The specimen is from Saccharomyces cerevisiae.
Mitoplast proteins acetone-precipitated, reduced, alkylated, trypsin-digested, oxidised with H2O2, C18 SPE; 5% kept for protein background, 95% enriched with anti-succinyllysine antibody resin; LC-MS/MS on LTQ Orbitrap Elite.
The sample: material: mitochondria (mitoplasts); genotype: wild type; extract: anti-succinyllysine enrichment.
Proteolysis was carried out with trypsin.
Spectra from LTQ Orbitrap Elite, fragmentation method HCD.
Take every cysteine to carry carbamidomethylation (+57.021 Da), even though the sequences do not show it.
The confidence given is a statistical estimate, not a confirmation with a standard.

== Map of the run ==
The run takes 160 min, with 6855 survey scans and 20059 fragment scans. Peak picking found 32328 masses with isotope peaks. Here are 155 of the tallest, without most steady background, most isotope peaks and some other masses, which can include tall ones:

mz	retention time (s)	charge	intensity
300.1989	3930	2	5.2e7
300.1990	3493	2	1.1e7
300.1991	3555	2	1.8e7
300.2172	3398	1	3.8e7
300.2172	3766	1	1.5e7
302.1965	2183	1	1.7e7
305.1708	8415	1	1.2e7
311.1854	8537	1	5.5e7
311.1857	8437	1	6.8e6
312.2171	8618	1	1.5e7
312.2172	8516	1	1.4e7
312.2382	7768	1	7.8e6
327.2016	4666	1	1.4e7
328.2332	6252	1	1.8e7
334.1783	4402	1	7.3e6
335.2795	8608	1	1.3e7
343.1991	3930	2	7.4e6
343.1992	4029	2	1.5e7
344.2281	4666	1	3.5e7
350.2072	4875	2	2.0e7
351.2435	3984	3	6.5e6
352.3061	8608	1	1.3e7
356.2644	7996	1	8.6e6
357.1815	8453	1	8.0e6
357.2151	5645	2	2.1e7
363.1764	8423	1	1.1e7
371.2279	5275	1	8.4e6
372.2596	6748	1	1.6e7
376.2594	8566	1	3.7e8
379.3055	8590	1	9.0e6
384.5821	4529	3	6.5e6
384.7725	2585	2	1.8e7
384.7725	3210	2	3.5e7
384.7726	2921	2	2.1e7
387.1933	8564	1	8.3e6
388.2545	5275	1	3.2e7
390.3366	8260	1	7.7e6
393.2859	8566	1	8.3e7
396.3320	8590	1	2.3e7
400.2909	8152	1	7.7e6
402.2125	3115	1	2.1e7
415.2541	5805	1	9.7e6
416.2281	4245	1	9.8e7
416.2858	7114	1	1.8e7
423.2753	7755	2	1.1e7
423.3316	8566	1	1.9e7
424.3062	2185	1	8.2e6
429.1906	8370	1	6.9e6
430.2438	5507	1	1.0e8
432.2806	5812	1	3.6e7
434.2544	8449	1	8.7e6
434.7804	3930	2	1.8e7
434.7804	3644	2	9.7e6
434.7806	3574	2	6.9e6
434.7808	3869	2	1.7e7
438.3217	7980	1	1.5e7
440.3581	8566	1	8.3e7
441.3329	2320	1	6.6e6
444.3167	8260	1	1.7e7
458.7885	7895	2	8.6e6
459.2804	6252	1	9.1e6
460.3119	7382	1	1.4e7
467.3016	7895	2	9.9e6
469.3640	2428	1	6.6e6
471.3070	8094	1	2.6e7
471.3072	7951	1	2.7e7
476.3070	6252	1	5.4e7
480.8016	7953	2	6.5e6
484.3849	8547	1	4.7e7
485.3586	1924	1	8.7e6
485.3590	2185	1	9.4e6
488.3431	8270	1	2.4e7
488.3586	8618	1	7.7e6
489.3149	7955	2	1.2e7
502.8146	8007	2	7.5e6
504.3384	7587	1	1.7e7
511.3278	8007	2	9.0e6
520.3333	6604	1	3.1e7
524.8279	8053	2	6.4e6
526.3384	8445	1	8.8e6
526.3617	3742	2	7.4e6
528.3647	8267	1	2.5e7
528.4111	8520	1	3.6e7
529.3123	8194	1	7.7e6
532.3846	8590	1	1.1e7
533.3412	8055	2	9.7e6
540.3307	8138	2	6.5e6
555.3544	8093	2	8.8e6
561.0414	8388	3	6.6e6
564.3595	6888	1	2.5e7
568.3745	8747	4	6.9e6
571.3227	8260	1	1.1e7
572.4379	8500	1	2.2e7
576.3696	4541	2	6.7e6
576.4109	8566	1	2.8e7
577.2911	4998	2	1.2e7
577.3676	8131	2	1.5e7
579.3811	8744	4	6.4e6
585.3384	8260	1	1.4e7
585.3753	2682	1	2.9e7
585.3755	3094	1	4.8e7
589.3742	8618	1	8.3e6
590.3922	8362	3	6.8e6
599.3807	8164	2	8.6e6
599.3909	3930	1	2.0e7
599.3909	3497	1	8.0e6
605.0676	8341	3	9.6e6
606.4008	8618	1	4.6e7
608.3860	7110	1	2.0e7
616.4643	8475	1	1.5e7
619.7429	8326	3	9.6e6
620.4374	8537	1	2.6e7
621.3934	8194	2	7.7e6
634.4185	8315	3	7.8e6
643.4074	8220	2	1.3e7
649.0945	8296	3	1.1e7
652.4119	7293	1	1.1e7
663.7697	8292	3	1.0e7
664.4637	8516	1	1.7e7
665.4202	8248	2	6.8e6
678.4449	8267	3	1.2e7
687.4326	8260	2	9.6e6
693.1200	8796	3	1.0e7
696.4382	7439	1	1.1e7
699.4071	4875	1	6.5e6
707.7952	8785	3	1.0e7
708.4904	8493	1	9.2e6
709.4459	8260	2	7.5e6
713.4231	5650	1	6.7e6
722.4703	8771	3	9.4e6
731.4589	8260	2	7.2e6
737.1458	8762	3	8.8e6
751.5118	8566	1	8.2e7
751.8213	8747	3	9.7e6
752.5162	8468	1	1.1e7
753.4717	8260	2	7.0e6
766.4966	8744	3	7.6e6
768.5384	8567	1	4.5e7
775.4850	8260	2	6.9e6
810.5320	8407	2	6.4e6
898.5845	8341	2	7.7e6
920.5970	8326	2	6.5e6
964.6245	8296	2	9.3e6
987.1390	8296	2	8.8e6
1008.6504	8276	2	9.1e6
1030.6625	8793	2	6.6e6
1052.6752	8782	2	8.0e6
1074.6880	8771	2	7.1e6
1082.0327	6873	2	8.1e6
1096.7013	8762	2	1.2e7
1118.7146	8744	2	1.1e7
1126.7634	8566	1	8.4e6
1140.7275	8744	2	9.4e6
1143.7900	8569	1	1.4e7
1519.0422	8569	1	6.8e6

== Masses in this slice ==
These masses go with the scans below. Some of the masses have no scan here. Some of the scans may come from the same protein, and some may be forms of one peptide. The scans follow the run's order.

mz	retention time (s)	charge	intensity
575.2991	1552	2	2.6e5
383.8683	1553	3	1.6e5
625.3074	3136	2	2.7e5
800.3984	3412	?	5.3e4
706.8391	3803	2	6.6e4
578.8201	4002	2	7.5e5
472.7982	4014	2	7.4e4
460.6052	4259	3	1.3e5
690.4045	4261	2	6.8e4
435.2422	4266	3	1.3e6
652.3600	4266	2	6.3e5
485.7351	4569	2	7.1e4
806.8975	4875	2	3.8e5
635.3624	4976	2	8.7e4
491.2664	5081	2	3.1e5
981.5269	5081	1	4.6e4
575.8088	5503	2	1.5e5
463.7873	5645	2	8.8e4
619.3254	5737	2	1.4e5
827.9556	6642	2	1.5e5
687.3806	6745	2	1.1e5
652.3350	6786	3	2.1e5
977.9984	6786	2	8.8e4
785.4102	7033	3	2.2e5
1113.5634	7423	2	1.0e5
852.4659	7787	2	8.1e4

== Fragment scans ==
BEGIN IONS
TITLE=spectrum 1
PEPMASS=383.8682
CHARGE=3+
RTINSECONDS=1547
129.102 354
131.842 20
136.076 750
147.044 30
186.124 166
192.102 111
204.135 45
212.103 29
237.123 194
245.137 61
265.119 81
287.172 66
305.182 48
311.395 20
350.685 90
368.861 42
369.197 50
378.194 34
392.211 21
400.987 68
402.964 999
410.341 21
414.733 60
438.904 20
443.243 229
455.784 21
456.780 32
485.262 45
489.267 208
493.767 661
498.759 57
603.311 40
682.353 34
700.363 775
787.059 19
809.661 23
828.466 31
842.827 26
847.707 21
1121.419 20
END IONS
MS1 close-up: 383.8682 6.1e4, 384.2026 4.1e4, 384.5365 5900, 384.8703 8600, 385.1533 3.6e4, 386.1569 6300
Assigned peaks: 204.135: y2; 305.182: y3; 392.211: y4; 489.267: y5; 245.137: y5++; 603.311: y6; 700.363: y7; 350.685: y7++; 828.466: y8; 414.733: y8++; 443.243: y9++; 493.767: y10++; 265.119: b2; 129.102: y1-H2O; 186.124: y2-H2O; 287.172: y3-H2O; 682.353: y7-H2O; 237.123: a2; 378.194: parent-NH3+++; 212.103: internal PN; 136.076: Y immonium
Hits:
  YTGKPNPSTGK (prob. 99%)
Source protein: Isocitrate dehydrogenase [NAD] subunit 2, mitochondrial (IDH2, P28241)

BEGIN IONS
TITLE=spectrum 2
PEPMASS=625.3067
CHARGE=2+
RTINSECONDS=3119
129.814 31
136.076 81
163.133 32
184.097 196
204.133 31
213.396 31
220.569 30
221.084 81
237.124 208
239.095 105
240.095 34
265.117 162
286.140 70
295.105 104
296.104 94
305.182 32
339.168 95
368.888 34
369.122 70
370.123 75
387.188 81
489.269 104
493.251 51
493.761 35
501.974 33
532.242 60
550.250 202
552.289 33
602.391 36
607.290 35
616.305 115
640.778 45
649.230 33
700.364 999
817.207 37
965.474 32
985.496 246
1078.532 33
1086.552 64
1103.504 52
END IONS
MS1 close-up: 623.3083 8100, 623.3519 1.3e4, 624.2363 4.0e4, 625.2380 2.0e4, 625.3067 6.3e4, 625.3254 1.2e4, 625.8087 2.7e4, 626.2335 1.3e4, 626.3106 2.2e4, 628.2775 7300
Compared with scan 1, this peptide measures about 100.02 Da heavier. Shared peaks include scan 1's b2, y2, y3, y5 and y7. Moved by the same mass, divided by the ion's charge: that scan's y9++ to 493.251.
Assigned peaks: 204.133: y2; 305.182: y3; 489.269: y5; 700.364: y7; 985.496: y9; 493.251: y9++; 1086.552: y10; 265.117: b2; 550.250: b4; 1103.504: b10; 532.242: b4-H2O; 237.124: a2; 616.305: parent-H2O++; 286.140: internal GK(+100.02); 387.188: internal TGK(+100.02); 136.076: Y immonium
Hits:
  YTGK(+100.02)PNPSTGK (prob. 99%)
Source protein: Isocitrate dehydrogenase [NAD] subunit 2, mitochondrial (IDH2, P28241)

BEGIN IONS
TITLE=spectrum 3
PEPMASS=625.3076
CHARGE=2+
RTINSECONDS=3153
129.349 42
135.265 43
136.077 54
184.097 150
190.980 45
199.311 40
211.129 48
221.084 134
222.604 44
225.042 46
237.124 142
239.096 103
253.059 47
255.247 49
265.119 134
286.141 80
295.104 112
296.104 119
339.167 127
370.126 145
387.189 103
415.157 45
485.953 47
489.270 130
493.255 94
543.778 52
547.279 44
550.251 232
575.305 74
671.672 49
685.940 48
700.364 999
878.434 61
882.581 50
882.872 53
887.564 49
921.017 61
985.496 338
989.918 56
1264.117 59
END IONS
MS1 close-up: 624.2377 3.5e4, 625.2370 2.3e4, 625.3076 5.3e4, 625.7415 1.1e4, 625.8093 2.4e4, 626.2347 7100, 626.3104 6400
Same precursor as scan 2. The peaks in common include scan 2's b2, b4, y5, y7, y9 and y9++.
Assigned peaks: 489.270: y5; 700.364: y7; 985.496: y9; 493.255: y9++; 543.778: y10++; 265.119: b2; 550.251: b4; 237.124: a2; 286.141: internal GK(+100.02); 387.189: internal TGK(+100.02); 136.077: Y immonium
Hits:
  YTGK(+100.02)PNPSTGK (prob. 90%)
Source protein: Isocitrate dehydrogenase [NAD] subunit 2, mitochondrial (IDH2, P28241)

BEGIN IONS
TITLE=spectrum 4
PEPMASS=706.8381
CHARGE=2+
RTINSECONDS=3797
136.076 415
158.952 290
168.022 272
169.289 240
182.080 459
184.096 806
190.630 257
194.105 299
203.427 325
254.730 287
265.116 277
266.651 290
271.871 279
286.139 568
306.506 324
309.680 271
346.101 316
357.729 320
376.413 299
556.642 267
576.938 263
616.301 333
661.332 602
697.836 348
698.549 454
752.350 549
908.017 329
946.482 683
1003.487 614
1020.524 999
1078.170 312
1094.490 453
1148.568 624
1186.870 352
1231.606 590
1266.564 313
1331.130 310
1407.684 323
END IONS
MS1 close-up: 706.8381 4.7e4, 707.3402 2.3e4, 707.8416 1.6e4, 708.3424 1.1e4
Assigned peaks: 182.080: y1; 752.350: y6; 1148.568: y10; 265.116: b2; 661.332: b6; 1003.487: b10; 1231.606: b11; 616.301: b11++; 697.836: parent-H2O++; 286.139: internal PST; 136.076: Y immonium
Hits:
  YTGKPNPSTGK(+100.02)Y (prob. 40%)
Source protein: Isocitrate dehydrogenase [NAD] subunit 2, mitochondrial (IDH2, P28241), if the peptide is right

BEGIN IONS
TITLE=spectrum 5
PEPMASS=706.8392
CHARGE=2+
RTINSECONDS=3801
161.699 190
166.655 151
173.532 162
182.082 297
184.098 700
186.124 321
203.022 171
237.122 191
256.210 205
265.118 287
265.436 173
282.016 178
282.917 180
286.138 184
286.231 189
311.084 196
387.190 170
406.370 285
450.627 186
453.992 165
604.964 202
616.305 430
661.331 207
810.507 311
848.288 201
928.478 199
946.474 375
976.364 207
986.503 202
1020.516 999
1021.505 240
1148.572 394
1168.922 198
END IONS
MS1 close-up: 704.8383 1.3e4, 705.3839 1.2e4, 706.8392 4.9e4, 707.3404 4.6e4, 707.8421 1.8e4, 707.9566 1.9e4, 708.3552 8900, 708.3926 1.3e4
Assigned peaks: 182.082: y1; 1148.572: y10; 265.118: b2; 661.331: b6; 946.474: b9; 616.305: b11++; 237.122: a2; 286.138: internal PST; 387.190: internal TGK(+100.02)
Hits:
  YTGKPNPSTGK(+100.02)Y (prob. 40%)
Source protein: Isocitrate dehydrogenase [NAD] subunit 2, mitochondrial (IDH2, P28241), if the peptide is right

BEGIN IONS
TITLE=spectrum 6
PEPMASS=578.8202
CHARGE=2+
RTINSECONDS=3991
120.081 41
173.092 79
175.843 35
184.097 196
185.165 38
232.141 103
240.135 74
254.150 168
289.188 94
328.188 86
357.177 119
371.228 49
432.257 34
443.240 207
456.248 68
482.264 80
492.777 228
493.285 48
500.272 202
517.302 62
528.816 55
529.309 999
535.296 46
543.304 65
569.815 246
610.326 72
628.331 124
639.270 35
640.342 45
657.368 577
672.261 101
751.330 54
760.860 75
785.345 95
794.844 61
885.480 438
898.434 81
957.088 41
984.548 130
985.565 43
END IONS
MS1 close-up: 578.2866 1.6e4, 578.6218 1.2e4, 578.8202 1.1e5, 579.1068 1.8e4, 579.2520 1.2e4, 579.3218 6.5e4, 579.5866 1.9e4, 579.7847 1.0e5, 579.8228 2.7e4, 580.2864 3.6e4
Assigned peaks: 232.141: y2; 432.257: y4; 529.309: y5; 657.368: y6; 885.480: y7; 443.240: y7++; 984.548: y8; 492.777: y8++; 543.304: y9++; 173.092: b2; 500.272: b4; 628.331: b5; 640.342: y6-NH3; 254.150: b3-H2O; 482.264: b4-H2O; 610.326: b5-H2O; 569.815: parent-H2O++; 328.188: internal VK(+100.02); 357.177: internal K(+100.02)Q; 456.248: internal VK(+100.02)Q
Hits:
  ATVK(+100.02)QPSIGR (prob. 90%)
Source protein: Isocitrate dehydrogenase [NAD] subunit 2, mitochondrial (IDH2, P28241)

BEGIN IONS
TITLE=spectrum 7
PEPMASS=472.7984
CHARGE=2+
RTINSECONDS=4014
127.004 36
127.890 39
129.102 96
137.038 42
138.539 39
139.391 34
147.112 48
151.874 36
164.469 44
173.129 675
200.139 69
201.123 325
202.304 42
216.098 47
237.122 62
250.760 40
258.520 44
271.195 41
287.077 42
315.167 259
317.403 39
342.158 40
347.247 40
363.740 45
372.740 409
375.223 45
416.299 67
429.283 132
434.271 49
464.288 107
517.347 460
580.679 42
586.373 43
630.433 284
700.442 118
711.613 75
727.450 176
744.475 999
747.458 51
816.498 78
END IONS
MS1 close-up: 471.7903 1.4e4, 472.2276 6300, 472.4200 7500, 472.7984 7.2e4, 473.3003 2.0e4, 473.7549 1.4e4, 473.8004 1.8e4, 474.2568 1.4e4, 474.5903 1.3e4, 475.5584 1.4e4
Assigned peaks: 147.112: y1; 416.299: y3; 517.347: y4; 630.433: y5; 744.475: y6; 372.740: y6++; 429.283: y7++; 201.123: b2; 315.167: b3; 129.102: y1-H2O; 727.450: y6-NH3; 173.129: a2; 464.288: parent-NH3++
Hits:
  SLNLTLRK (prob. 99%)
Source protein: Isocitrate dehydrogenase [NAD] subunit 2, mitochondrial (IDH2, P28241)

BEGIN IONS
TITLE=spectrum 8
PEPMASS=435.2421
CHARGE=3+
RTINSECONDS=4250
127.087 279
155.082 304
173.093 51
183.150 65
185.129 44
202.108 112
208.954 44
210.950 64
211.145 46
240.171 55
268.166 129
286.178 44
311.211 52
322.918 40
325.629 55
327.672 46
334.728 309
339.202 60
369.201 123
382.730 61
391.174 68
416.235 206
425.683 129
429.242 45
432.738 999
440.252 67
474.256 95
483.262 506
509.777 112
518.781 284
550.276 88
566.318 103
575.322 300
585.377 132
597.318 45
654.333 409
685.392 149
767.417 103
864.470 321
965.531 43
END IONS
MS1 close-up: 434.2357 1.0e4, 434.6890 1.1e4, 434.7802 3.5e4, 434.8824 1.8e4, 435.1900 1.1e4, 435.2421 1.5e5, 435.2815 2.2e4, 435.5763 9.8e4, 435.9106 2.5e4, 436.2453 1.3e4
Assigned peaks: 369.201: y3; 654.333: y5; 327.672: y5++; 767.417: y6; 864.470: y7; 432.738: y7++; 483.262: y8++; 518.781: y9++; 575.322: y10++; 416.235: y11+++; 155.082: b2; 268.166: b3; 339.202: b4; 440.252: b5; 474.256: y8-H2O++; 509.777: y9-H2O++; 566.318: y10-H2O++; 127.087: a2; 240.171: a3; 311.211: a4; 429.242: parent-H2O+++; 173.093: internal AT; 183.150: internal PL-CO; 185.129: internal LA; 211.145: internal PL; 286.178: internal LAT
Hits:
  GPLATPIGK(+100.02)GHR (prob. 99%)
Source protein: Isocitrate dehydrogenase [NAD] subunit 2, mitochondrial (IDH2, P28241)

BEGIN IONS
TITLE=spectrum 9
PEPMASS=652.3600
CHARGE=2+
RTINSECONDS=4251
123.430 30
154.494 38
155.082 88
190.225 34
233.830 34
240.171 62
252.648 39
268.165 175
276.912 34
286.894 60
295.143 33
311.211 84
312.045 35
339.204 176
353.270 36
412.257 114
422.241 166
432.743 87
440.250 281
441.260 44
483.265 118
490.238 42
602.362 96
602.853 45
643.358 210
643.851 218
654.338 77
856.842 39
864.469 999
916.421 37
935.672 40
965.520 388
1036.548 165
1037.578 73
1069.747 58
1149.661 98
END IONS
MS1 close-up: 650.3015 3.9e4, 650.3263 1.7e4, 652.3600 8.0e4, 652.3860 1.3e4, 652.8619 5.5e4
The same neutral mass as scan 8, at another charge and at about the same time. Shared peaks include that scan's b2, b3, b4, b5, y5, y7, y7++ and y8++.
Assigned peaks: 654.338: y5; 864.469: y7; 432.743: y7++; 965.520: y8; 483.265: y8++; 1036.548: y9; 155.082: b2; 268.165: b3; 339.204: b4; 440.250: b5; 422.241: b5-H2O; 240.171: a3; 311.211: a4; 412.257: a5; 643.358: parent-H2O++; 643.851: parent-NH3++
Hits:
  GPLATPIGK(+100.02)GHR (prob. 90%)
Source protein: Isocitrate dehydrogenase [NAD] subunit 2, mitochondrial (IDH2, P28241)

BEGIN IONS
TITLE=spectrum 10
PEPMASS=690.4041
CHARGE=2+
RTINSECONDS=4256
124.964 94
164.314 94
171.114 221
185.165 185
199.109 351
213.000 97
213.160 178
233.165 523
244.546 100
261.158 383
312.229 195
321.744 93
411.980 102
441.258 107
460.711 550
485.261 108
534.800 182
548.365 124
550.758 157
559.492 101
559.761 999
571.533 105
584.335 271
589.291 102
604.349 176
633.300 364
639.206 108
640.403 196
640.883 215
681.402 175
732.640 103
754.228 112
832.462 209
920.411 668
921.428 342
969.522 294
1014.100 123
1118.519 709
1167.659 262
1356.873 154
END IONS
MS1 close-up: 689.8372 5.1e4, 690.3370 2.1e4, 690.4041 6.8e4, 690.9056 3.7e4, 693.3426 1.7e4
Assigned peaks: 604.349: y5; 832.462: y6; 969.522: y7; 485.261: y7++; 534.800: y8++; 1167.659: y9; 584.335: y9++; 640.883: y10++; 213.160: b2; 312.229: b3; 548.365: b5; 185.165: a2; 681.402: parent-H2O++
Hits:
  VIVVHK(+100.02)STIQR (prob. 99%)
Source protein: Isocitrate dehydrogenase [NAD] subunit 2, mitochondrial (IDH2, P28241)

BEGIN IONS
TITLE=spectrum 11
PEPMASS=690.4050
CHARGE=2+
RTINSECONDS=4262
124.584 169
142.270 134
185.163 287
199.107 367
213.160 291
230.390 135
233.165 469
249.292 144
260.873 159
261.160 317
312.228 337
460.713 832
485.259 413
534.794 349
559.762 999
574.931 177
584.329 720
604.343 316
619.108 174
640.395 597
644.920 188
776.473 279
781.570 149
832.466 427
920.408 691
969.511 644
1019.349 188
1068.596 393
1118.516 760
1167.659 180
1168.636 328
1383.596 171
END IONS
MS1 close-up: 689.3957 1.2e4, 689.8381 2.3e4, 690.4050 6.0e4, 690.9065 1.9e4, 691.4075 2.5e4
Same precursor as scan 10 and at about the same time. Recurring here: that scan's b2, b3, y5, y7, y7++, y8++, y9 and y9++.
Assigned peaks: 604.343: y5; 969.511: y7; 485.259: y7++; 1068.596: y8; 534.794: y8++; 1167.659: y9; 584.329: y9++; 213.160: b2; 312.228: b3; 776.473: b6; 185.163: a2
Hits:
  VIVVHK(+100.02)STIQR (prob. 99%)
Source protein: Isocitrate dehydrogenase [NAD] subunit 2, mitochondrial (IDH2, P28241)

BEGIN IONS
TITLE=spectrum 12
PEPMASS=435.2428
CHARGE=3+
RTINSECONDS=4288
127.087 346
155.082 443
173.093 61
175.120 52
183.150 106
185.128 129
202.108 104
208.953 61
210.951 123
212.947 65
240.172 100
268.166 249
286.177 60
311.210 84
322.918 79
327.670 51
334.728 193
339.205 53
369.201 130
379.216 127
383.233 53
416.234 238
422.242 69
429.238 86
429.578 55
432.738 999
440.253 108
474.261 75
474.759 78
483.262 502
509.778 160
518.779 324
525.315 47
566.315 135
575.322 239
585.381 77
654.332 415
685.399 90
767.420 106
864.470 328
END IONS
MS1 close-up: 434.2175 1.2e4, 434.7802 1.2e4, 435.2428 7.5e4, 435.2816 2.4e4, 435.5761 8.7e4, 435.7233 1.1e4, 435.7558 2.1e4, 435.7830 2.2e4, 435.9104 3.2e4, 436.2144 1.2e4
The same neutral mass as scan 9, in a different charge state. Recurring here: that scan's b2, b3, b4, b5, y5, y7, y7++ and y8++.
Assigned peaks: 175.120: y1; 369.201: y3; 654.332: y5; 327.670: y5++; 767.420: y6; 864.470: y7; 432.738: y7++; 483.262: y8++; 518.779: y9++; 575.322: y10++; 416.234: y11+++; 155.082: b2; 268.166: b3; 339.205: b4; 440.253: b5; 474.261: y8-H2O++; 509.778: y9-H2O++; 566.315: y10-H2O++; 422.242: b5-H2O; 127.087: a2; 240.172: a3; 311.210: a4; 429.238: parent-H2O+++; 173.093: internal AT; 185.128: internal LA; 286.177: internal LAT; 383.233: internal PLAT; 474.759: y8-H2O++ isotope
Hits:
  GPLATPIGK(+100.02)GHR (prob. 99%)
Source protein: Isocitrate dehydrogenase [NAD] subunit 2, mitochondrial (IDH2, P28241)

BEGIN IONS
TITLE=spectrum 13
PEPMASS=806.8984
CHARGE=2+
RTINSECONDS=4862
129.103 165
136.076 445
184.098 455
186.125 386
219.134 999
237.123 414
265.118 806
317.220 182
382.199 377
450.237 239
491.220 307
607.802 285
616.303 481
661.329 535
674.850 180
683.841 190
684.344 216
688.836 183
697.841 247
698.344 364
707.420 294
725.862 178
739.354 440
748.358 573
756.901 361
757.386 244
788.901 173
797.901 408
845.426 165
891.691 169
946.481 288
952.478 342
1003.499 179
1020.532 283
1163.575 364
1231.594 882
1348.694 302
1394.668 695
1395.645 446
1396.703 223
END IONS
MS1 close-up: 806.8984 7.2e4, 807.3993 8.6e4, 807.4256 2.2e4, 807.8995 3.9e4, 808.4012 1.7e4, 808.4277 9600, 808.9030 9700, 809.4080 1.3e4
Against scan 3, this peptide measures about 363.18 Da heavier. Shared peaks include scan 3's b2. Shifted by that mass, divided by the ion's charge: that scan's y9 to 1348.694 (y12 here), y9++ to 674.850 (y12++ here).
Assigned peaks: 219.134: y2; 382.199: y3; 952.478: y8; 1163.575: y10; 1348.694: y12; 674.850: y12++; 265.118: b2; 450.237: b4; 661.329: b6; 845.426: b8; 946.481: b9; 1003.499: b10; 1231.594: b11; 616.303: b11++; 1394.668: b12; 697.841: b12++; 748.358: b13++; 607.802: b11-NH3++; 688.836: b12-H2O++; 739.354: b13-H2O++; 237.123: a2; 797.901: parent-H2O++; 186.125: internal GK; 136.076: Y immonium; 698.344: b12++ isotope
Hits:
  YTGKPNPSTGK(+100.02)YTV (prob. 90%)
Source protein: Isocitrate dehydrogenase [NAD] subunit 2, mitochondrial (IDH2, P28241)

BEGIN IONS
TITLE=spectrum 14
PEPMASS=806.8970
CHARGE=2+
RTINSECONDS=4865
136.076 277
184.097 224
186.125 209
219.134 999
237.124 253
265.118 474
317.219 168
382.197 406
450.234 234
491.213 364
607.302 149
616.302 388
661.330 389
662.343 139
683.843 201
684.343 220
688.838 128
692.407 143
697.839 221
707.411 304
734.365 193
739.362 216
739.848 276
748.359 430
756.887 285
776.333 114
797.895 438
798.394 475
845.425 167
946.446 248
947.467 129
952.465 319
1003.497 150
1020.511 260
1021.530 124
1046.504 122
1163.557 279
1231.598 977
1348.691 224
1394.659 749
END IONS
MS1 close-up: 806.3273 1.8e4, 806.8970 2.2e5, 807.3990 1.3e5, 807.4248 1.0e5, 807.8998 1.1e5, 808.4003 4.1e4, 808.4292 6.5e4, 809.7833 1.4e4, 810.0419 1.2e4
The same precursor as scan 13 and at about the same time. Recurring here: that scan's b12, b12++, b13++, y2, y3, y8, y10 and y12.
Assigned peaks: 219.134: y2; 382.197: y3; 952.465: y8; 1163.557: y10; 1348.691: y12; 265.118: b2; 450.234: b4; 661.330: b6; 845.425: b8; 1003.497: b10; 1231.598: b11; 616.302: b11++; 1394.659: b12; 697.839: b12++; 748.359: b13++; 607.302: b11-H2O++; 688.838: b12-H2O++; 739.362: b13-H2O++; 739.848: b13-NH3++; 237.124: a2; 797.895: parent-H2O++; 798.394: parent-NH3++; 186.125: internal GK; 136.076: Y immonium
Hits:
  YTGKPNPSTGK(+100.02)YTV (prob. 90%)
Source protein: Isocitrate dehydrogenase [NAD] subunit 2, mitochondrial (IDH2, P28241)

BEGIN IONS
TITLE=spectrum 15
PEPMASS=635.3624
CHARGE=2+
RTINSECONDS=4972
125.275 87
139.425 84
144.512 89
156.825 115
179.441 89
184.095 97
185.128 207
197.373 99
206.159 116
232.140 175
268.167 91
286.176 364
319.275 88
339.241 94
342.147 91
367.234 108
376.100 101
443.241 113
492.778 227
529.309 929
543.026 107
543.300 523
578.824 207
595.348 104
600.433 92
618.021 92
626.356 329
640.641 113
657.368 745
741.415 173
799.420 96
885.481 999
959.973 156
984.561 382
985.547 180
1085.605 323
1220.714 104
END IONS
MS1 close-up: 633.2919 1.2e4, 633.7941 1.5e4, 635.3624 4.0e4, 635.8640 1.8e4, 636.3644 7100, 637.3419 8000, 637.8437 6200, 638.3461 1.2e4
Relative to scan 6, the neutral mass is about 113.08 Da heavier. The peaks in common include scan 6's y2, y5, y6, y7, y7++, y8, y8++ and y9++. Shifted by that mass: scan 6's b2 to 286.176 (b3 here), b5 to 741.415 (b6 here).
Assigned peaks: 232.140: y2; 529.309: y5; 657.368: y6; 885.481: y7; 443.241: y7++; 984.561: y8; 492.778: y8++; 1085.605: y9; 543.300: y9++; 578.824: y10++; 185.128: b2; 286.176: b3; 741.415: b6; 268.167: b3-H2O; 367.234: b4-H2O; 595.348: b5-H2O; 626.356: parent-H2O++
Hits:
  LATVK(+100.02)QPSIGR (prob. 90%)
Source protein: Isocitrate dehydrogenase [NAD] subunit 2, mitochondrial (IDH2, P28241)

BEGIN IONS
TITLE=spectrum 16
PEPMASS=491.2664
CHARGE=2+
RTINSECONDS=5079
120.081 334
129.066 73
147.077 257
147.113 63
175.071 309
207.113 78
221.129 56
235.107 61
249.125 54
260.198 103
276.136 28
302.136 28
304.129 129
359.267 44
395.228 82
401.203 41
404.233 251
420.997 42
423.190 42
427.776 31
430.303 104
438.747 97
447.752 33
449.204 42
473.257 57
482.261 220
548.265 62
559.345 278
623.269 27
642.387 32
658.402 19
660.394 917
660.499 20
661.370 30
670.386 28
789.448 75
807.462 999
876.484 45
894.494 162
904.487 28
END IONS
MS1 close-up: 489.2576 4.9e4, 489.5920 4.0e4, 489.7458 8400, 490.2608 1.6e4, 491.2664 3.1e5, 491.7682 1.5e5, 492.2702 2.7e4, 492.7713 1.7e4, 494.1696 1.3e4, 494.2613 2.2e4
Assigned peaks: 147.113: y1; 260.198: y2; 359.267: y3; 430.303: y4; 559.345: y5; 660.394: y6; 807.462: y7; 404.233: y7++; 894.494: y8; 447.752: y8++; 175.071: b2; 423.190: b4; 623.269: b6; 642.387: y6-H2O; 789.448: y7-H2O; 395.228: y7-H2O++; 876.484: y8-H2O; 438.747: y8-H2O++; 304.129: b3-H2O; 147.077: a2; 482.261: parent-H2O++; 207.113: internal SF-CO; 221.129: internal FT-CO; 235.107: internal SF; 249.125: internal FT; 302.136: internal TEA; 401.203: internal TEAV; 449.204: internal FTEA; 120.081: F immonium
Hits:
  SSFTEAVIK (prob. 99%)
Source protein: Isocitrate dehydrogenase [NAD] subunit 2, mitochondrial (IDH2, P28241)

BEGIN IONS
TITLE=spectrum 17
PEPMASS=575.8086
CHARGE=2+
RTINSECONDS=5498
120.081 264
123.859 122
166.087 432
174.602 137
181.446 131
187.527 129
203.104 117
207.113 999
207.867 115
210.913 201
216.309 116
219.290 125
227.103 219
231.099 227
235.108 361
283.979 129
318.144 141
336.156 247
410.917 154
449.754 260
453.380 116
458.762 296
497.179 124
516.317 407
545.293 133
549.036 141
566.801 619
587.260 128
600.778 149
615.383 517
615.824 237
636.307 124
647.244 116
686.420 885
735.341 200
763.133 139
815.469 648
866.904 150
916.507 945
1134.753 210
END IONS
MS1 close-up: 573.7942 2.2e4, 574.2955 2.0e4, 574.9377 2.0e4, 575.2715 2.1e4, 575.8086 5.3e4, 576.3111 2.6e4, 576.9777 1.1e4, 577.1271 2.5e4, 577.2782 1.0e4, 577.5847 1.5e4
Assigned peaks: 516.317: y3; 615.383: y4; 686.420: y5; 815.469: y6; 916.507: y7; 458.762: y7++; 235.108: b2; 336.156: b3; 449.754: y7-H2O++; 318.144: b3-H2O; 207.113: a2; 566.801: parent-H2O++; 203.104: internal TE-CO; 231.099: internal TE; 120.081: F immonium
Hits:
  SFTEAVIK(+100.02)R (prob. 90%)
Source protein: Isocitrate dehydrogenase [NAD] subunit 2, mitochondrial (IDH2, P28241)

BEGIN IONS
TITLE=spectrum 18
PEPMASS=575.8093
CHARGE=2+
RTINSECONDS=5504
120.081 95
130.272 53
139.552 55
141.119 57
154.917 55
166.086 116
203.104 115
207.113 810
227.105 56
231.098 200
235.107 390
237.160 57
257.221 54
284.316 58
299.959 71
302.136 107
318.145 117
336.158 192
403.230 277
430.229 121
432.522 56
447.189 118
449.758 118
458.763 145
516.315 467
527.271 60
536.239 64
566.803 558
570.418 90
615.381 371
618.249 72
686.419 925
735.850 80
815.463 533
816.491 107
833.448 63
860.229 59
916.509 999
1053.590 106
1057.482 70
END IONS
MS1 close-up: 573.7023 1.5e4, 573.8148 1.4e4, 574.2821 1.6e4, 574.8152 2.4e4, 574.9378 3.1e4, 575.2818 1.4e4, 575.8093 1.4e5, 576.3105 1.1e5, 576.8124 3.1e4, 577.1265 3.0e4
The same precursor as scan 17 and at about the same time. Shared peaks include that scan's b2, b3, y3, y4, y5, y6, y7 and y7++.
Assigned peaks: 403.230: y2; 516.315: y3; 615.381: y4; 686.419: y5; 815.463: y6; 916.509: y7; 458.763: y7++; 235.107: b2; 336.158: b3; 536.239: b5; 449.758: y7-H2O++; 318.145: b3-H2O; 447.189: b4-H2O; 207.113: a2; 566.803: parent-H2O++; 203.104: internal TE-CO; 231.098: internal TE; 302.136: internal TEA; 120.081: F immonium
Hits:
  SFTEAVIK(+100.02)R (prob. 90%)
Source protein: Isocitrate dehydrogenase [NAD] subunit 2, mitochondrial (IDH2, P28241)

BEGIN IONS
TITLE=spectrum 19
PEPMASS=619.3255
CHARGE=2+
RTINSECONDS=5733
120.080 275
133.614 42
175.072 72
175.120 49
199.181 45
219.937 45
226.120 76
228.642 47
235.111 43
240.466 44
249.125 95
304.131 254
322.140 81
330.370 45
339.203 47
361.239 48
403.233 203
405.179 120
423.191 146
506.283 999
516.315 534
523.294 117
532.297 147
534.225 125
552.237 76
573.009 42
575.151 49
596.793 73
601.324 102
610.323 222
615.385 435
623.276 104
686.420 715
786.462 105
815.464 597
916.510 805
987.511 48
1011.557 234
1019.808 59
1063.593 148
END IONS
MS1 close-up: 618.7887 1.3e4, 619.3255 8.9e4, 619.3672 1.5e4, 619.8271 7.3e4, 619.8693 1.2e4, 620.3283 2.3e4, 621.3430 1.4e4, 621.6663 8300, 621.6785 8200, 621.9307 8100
Relative to scan 18, this peptide measures about 87.03 Da heavier. The peaks in common include scan 18's y2, y3, y4, y5, y6 and y7. Shifted by that mass: scan 18's b2 to 322.140 (b3 here), b3 to 423.191 (b4 here), b5 to 623.276 (b6 here).
Assigned peaks: 175.120: y1; 403.233: y2; 516.315: y3; 615.385: y4; 686.420: y5; 815.464: y6; 916.510: y7; 1063.593: y8; 532.297: y8++; 175.072: b2; 322.140: b3; 423.191: b4; 552.237: b5; 623.276: b6; 523.294: y8-H2O++; 304.131: b3-H2O; 405.179: b4-H2O; 534.225: b5-H2O; 610.323: parent-H2O++; 249.125: internal FT; 120.080: F immonium
Hits:
  SSFTEAVIK(+100.02)R (prob. 90%)
Source protein: Isocitrate dehydrogenase [NAD] subunit 2, mitochondrial (IDH2, P28241)

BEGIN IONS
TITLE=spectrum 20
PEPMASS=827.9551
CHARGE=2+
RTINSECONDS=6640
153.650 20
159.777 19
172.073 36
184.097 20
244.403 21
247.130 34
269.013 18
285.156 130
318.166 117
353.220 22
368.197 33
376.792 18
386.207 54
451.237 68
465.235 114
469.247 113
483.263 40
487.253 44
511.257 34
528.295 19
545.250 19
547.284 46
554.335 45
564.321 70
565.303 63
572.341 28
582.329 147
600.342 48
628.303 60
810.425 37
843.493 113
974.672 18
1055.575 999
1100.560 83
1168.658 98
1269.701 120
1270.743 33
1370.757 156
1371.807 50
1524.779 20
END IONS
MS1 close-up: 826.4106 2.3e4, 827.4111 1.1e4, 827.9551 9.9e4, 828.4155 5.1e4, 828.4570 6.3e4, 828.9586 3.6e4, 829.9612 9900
Assigned peaks: 843.493: y8; 1055.575: y10; 528.295: y10++; 1168.658: y11; 1269.701: y12; 1370.757: y13; 172.073: b2; 285.156: b3; 386.207: b4; 487.253: b5; 600.342: b6; 368.197: b4-H2O; 469.247: b5-H2O; 582.329: b6-H2O; 572.341: a6
Hits:
  NGLTTIPDPAVQSITK (prob. 90%)
Source protein: Isocitrate dehydrogenase [NAD] subunit 2, mitochondrial (IDH2, P28241)

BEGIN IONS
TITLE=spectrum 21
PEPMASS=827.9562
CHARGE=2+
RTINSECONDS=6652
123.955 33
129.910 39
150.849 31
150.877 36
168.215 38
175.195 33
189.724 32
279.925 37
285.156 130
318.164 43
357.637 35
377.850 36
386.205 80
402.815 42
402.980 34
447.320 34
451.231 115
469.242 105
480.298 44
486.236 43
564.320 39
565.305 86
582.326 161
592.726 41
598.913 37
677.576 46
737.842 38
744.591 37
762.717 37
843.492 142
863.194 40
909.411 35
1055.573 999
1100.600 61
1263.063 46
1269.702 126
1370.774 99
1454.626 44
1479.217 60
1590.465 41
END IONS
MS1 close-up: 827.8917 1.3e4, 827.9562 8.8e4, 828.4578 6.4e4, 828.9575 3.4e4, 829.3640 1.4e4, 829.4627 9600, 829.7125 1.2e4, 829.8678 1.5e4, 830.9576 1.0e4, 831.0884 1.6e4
The same precursor as scan 20 and at about the same time. The peaks in common include that scan's b3, b4, y8, y10 and y12.
Assigned peaks: 843.492: y8; 1055.573: y10; 1269.702: y12; 285.156: b3; 386.205: b4; 469.242: b5-H2O; 582.326: b6-H2O
Hits:
  NGLTTIPDPAVQSITK (prob. 90%)
Source protein: Isocitrate dehydrogenase [NAD] subunit 2, mitochondrial (IDH2, P28241)

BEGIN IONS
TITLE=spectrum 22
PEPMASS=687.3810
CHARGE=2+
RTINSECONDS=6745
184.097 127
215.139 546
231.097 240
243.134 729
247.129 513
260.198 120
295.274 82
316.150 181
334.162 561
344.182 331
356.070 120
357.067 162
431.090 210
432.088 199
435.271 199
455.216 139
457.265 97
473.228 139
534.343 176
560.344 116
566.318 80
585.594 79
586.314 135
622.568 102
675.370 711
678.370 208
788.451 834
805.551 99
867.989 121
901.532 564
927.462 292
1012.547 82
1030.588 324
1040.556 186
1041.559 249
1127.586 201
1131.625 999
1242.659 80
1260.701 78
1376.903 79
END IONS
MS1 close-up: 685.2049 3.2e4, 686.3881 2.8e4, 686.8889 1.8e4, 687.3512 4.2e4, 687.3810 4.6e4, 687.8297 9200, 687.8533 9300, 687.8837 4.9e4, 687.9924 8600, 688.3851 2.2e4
Assigned peaks: 260.198: y2; 560.344: y5; 675.370: y6; 788.451: y7; 901.532: y8; 1030.588: y9; 1131.625: y10; 566.318: y10++; 243.134: b2; 344.182: b3; 473.228: b4; 586.314: b5; 1242.659: y11-H2O; 455.216: b4-H2O; 215.139: a2; 678.370: parent-H2O++; 231.097: internal ET; 457.265: internal TELI
Hits:
  LETELIDNSVLK (prob. 99%)
Source protein: Isocitrate dehydrogenase [NAD] subunit 2, mitochondrial (IDH2, P28241)

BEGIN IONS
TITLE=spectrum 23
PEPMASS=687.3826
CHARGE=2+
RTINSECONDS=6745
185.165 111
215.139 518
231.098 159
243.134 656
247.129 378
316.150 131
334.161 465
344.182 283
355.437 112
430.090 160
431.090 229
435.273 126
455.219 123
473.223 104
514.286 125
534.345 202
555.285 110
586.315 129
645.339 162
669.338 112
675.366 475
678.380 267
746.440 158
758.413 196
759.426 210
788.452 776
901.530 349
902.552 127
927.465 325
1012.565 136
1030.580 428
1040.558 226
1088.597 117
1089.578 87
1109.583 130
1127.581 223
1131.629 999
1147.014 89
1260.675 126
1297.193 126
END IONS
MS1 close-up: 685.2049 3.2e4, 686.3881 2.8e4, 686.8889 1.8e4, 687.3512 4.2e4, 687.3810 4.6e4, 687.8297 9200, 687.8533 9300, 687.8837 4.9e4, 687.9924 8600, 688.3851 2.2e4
Same precursor as scan 22 and at about the same time. The peaks in common include that scan's b3, b4, b5, y6, y7, y8, y9 and y10.
Assigned peaks: 675.366: y6; 788.452: y7; 901.530: y8; 1030.580: y9; 1131.629: y10; 1260.675: y11; 243.134: b2; 344.182: b3; 473.223: b4; 586.315: b5; 1012.565: y9-H2O; 455.219: b4-H2O; 215.139: a2; 678.380: parent-H2O++; 231.098: internal ET
Hits:
  LETELIDNSVLK (prob. 99%)
Source protein: Isocitrate dehydrogenase [NAD] subunit 2, mitochondrial (IDH2, P28241)

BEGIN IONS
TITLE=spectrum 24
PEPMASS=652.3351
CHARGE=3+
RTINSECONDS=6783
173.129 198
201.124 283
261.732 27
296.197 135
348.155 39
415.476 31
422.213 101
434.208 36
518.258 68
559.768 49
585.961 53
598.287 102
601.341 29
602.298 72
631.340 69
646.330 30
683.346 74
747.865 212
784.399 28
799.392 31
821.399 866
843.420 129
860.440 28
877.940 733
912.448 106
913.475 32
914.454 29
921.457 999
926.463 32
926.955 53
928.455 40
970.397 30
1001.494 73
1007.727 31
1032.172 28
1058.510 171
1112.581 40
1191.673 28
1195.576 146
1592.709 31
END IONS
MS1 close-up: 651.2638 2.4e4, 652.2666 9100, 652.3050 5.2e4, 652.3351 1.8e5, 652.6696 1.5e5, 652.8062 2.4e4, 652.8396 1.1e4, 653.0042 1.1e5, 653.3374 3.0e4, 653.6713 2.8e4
Assigned peaks: 518.258: y5; 631.340: y6; 843.420: y8; 422.213: y8++; 914.454: y9; 1001.494: y10; 1058.510: y11; 1195.576: y12; 598.287: y12++; 683.346: y14++; 747.865: y15++; 821.399: y16++; 877.940: y17++; 921.457: y18++; 201.124: b2; 1112.581: b11; 912.448: y18-H2O++; 296.197: b3-H2O; 173.129: a2; 646.330: parent-H2O+++; 348.155: internal FEA
Hits:
  ISIFEAVHGSAPDIAGQDK (prob. 99%)
Source protein: Isocitrate dehydrogenase [NAD] subunit 2, mitochondrial (IDH2, P28241)

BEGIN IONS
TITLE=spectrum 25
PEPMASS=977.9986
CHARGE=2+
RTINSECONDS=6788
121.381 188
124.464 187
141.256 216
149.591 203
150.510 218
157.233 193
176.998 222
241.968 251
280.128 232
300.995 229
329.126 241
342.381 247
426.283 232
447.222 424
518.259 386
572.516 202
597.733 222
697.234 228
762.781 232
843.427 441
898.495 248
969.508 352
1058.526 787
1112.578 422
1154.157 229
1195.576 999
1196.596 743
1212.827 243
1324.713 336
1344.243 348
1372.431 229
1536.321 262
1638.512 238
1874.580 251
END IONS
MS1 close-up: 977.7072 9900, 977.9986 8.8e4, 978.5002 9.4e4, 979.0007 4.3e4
The same neutral mass as scan 24, in a different charge state and at about the same time. The peaks in common include scan 24's b11, y5, y8, y11 and y12.
Assigned peaks: 447.222: y4; 518.259: y5; 843.427: y8; 1058.526: y11; 1195.576: y12; 1112.578: b11
Hits:
  ISIFEAVHGSAPDIAGQDK (prob. 90%)
Source protein: Isocitrate dehydrogenase [NAD] subunit 2, mitochondrial (IDH2, P28241)

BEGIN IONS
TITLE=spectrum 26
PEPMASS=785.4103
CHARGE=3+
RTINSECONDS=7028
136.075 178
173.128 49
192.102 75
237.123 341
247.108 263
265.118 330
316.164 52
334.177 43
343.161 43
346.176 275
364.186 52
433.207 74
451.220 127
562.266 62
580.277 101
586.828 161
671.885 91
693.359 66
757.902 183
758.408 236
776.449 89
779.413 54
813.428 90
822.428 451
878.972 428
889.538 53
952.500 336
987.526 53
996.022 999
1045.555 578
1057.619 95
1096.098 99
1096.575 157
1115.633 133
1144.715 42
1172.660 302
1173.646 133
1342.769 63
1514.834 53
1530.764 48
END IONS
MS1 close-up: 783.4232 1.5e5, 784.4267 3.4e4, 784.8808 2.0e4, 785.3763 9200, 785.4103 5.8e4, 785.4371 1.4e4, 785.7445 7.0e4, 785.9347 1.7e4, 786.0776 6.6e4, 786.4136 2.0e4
Assigned peaks: 776.449: y6; 889.538: y7; 1115.633: y9; 1172.660: y10; 586.828: y10++; 1342.769: y12; 671.885: y12++; 1514.834: y14; 757.902: y14++; 822.428: y15++; 878.972: y16++; 952.500: y17++; 996.022: y18++; 1045.555: y19++; 1096.098: y20++; 265.118: b2; 364.186: b3; 451.220: b4; 813.428: y15-H2O++; 987.526: y18-NH3++; 247.108: b2-H2O; 346.176: b3-H2O; 433.207: b4-H2O; 580.277: b5-H2O; 693.359: b6-H2O; 237.123: a2; 779.413: parent-H2O+++; 316.164: internal VSF-H2O; 334.177: internal VSF; 343.161: internal GDGI; 136.075: Y immonium; 758.408: y14++ isotope
Hits:
  YTVSFIEGDGIGPEISKSVK(+100.02)K (prob. 60%)
  YTVSFIEGDGIGPEISK(+100.02)SVKK (prob. 35%)
Source protein: Isocitrate dehydrogenase [NAD] subunit 2, mitochondrial (IDH2, P28241)

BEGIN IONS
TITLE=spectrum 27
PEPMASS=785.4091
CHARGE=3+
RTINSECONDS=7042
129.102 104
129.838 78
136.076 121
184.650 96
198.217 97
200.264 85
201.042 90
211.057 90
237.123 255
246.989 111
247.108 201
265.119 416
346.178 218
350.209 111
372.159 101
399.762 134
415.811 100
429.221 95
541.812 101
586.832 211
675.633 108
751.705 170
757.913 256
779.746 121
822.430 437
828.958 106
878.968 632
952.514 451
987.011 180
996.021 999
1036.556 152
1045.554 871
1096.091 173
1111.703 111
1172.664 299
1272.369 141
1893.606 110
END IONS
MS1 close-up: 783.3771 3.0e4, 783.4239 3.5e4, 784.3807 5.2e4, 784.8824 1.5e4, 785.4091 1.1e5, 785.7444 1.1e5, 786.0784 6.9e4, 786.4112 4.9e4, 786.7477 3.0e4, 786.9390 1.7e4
Assigned peaks: 1172.664: y10; 586.832: y10++; 757.913: y14++; 822.430: y15++; 878.968: y16++; 952.514: y17++; 996.021: y18++; 1045.554: y19++; 1096.091: y20++; 265.119: b2; 987.011: y18-H2O++; 1036.556: y19-H2O++; 247.108: b2-H2O; 346.178: b3-H2O; 237.123: a2; 779.746: parent-NH3+++; 136.076: Y immonium
Hits:
  YTVSFIEGDGIGPEISKSVKK(+100.02) (prob. 40%)
  YTVSFIEGDGIGPEISKSVK(+100.02)K (prob. 25%)
  YTVSFIEGDGIGPEISK(+100.02)SVKK (prob. 25%)
Source protein: Isocitrate dehydrogenase [NAD] subunit 2, mitochondrial (IDH2, P28241)

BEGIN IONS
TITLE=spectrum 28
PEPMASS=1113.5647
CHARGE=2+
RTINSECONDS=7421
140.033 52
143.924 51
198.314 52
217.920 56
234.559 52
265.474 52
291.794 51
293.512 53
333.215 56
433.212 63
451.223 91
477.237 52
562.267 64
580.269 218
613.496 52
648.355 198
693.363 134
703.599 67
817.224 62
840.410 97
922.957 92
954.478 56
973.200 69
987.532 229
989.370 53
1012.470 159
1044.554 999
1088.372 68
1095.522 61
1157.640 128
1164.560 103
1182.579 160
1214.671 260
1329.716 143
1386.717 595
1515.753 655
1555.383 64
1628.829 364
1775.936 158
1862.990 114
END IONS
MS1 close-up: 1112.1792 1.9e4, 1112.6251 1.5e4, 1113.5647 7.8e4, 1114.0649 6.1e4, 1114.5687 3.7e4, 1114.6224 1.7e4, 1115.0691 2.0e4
Assigned peaks: 333.215: y3; 648.355: y5; 987.532: y8; 1044.554: y9; 1157.640: y10; 1214.671: y11; 1329.716: y12; 1386.717: y13; 1515.753: y14; 1628.829: y15; 1775.936: y16; 451.223: b4; 840.410: b7; 1012.470: b9; 1182.579: b11; 922.957: y17-H2O++; 433.212: b4-H2O; 580.269: b5-H2O; 693.363: b6-H2O; 1164.560: b11-H2O; 477.237: internal SFIE
Hits:
  YTVSFIEGDGIGPEISK(+100.02)SVK (prob. 99%)
Source protein: Isocitrate dehydrogenase [NAD] subunit 2, mitochondrial (IDH2, P28241)

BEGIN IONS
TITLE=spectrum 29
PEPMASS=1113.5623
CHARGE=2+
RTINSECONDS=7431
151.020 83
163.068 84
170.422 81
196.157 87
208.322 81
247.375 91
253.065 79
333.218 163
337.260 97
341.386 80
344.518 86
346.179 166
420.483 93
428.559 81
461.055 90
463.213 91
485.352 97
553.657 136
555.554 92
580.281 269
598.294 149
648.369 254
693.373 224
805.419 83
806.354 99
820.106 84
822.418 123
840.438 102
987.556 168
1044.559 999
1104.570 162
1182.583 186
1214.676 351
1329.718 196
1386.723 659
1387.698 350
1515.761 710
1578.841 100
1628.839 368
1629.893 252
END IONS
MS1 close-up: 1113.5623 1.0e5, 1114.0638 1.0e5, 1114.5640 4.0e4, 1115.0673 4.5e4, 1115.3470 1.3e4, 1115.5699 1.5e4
Same precursor as scan 28 and at about the same time. Shared peaks include that scan's y3, y5, y9, y11, y12, y13, y14 and y15.
Assigned peaks: 333.218: y3; 648.369: y5; 987.556: y8; 1044.559: y9; 1214.676: y11; 1329.718: y12; 1386.723: y13; 1515.761: y14; 1628.839: y15; 598.294: b5; 1182.583: b11; 346.179: b3-H2O; 580.281: b5-H2O; 693.373: b6-H2O; 822.418: b7-H2O; 1104.570: parent-H2O++
Hits:
  YTVSFIEGDGIGPEISK(+100.02)SVK (prob. 90%)
Source protein: Isocitrate dehydrogenase [NAD] subunit 2, mitochondrial (IDH2, P28241)

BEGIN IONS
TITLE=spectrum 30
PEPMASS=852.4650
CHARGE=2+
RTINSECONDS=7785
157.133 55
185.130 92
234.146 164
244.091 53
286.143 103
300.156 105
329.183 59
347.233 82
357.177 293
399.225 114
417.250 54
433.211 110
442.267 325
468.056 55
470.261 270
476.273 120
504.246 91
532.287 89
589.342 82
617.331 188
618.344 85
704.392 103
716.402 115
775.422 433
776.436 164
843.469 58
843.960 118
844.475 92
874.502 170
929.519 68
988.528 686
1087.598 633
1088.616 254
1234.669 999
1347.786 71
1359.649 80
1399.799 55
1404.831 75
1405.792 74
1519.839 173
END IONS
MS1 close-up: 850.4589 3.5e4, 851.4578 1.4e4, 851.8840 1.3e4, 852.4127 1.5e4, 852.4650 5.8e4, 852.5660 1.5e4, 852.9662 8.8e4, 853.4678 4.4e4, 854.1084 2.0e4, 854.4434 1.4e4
Assigned peaks: 234.146: y2; 347.233: y3; 476.273: y4; 704.392: y5; 775.422: y6; 874.502: y7; 988.528: y8; 1087.598: y9; 1234.669: y10; 185.130: b2; 300.156: b3; 357.177: b4; 470.261: b5; 617.331: b6; 716.402: b7; 929.519: b9; 157.133: a2; 329.183: a4; 442.267: a5; 843.469: parent-H2O++; 843.960: parent-NH3++; 286.143: internal DGL; 399.225: internal VAK(+100.02); 417.250: internal GLFV; 433.211: internal DGLF
Hits:
  LADGLFVNVAK(+100.02)ELSK (prob. 99%)
Source protein: Isocitrate dehydrogenase [NAD] subunit 2, mitochondrial (IDH2, P28241)

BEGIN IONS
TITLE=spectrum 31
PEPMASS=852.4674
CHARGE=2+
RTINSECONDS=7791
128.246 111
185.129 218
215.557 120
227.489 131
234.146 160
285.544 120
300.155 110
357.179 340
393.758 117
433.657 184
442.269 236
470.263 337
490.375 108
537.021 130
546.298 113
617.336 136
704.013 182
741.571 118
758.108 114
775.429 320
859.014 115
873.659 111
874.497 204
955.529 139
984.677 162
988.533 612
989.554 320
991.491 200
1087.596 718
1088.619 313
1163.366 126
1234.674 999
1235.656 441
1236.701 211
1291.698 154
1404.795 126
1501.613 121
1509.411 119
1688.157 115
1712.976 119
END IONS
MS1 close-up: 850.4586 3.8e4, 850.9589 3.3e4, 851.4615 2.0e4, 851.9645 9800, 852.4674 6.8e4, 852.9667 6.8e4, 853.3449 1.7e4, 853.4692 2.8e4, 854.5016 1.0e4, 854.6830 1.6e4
The same precursor as scan 30 and at about the same time. The peaks in common include that scan's b5, b6, y2, y6, y7, y8, y9 and y10.
Assigned peaks: 234.146: y2; 775.429: y6; 874.497: y7; 988.533: y8; 1087.596: y9; 1234.674: y10; 1404.795: y12; 185.129: b2; 300.155: b3; 357.179: b4; 470.263: b5; 617.336: b6; 442.269: a5
Hits:
  LADGLFVNVAK(+100.02)ELSK (prob. 98%)
Source protein: Isocitrate dehydrogenase [NAD] subunit 2, mitochondrial (IDH2, P28241)

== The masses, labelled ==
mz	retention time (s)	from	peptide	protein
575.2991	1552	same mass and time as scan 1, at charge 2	YTGKPNPSTGK	IDH2
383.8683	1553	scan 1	YTGKPNPSTGK	IDH2
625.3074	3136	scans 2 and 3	YTGK(+100.02)PNPSTGK	IDH2
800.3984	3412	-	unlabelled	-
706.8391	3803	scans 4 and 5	YTGKPNPSTGK(+100.02)Y (only a guess)	IDH2, if the peptide is right
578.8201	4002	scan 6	ATVK(+100.02)QPSIGR	IDH2
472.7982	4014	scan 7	SLNLTLRK	IDH2
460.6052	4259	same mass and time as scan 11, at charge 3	VIVVHK(+100.02)STIQR	IDH2
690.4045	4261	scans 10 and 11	VIVVHK(+100.02)STIQR	IDH2
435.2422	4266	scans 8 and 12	GPLATPIGK(+100.02)GHR	IDH2
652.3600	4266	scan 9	GPLATPIGK(+100.02)GHR	IDH2
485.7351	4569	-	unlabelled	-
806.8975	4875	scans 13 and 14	YTGKPNPSTGK(+100.02)YTV	IDH2
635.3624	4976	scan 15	LATVK(+100.02)QPSIGR	IDH2
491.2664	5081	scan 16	SSFTEAVIK	IDH2
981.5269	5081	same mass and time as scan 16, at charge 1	SSFTEAVIK	IDH2
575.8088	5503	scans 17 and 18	SFTEAVIK(+100.02)R	IDH2
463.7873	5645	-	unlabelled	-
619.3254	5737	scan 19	SSFTEAVIK(+100.02)R	IDH2
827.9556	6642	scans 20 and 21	NGLTTIPDPAVQSITK	IDH2
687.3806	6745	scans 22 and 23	LETELIDNSVLK	IDH2
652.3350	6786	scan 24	ISIFEAVHGSAPDIAGQDK	IDH2
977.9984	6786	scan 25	ISIFEAVHGSAPDIAGQDK	IDH2
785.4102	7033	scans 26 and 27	YTVSFIEGDGIGPEISKSVK(+100.02)K (site uncertain)	IDH2
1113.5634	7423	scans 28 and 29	YTVSFIEGDGIGPEISK(+100.02)SVK	IDH2
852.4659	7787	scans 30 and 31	LADGLFVNVAK(+100.02)ELSK	IDH2

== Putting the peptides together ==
- Scans 1, 2, 3, 6, 7, 8, 9, 10, 11, 12, 13, 14, 15, 16, 17, 18, 19, 20, 21, 22, 23, 24, 25, 26, 27, 28, 29, 30 and 31: 16 peptides of Isocitrate dehydrogenase [NAD] subunit 2, mitochondrial (IDH2, P28241). These scans cover residues 15-57, 79-94, 101-120, 199-224, 231-242, 289-307 and 359-368 of its 369 residues. Scans 4 and 5 may belong here too.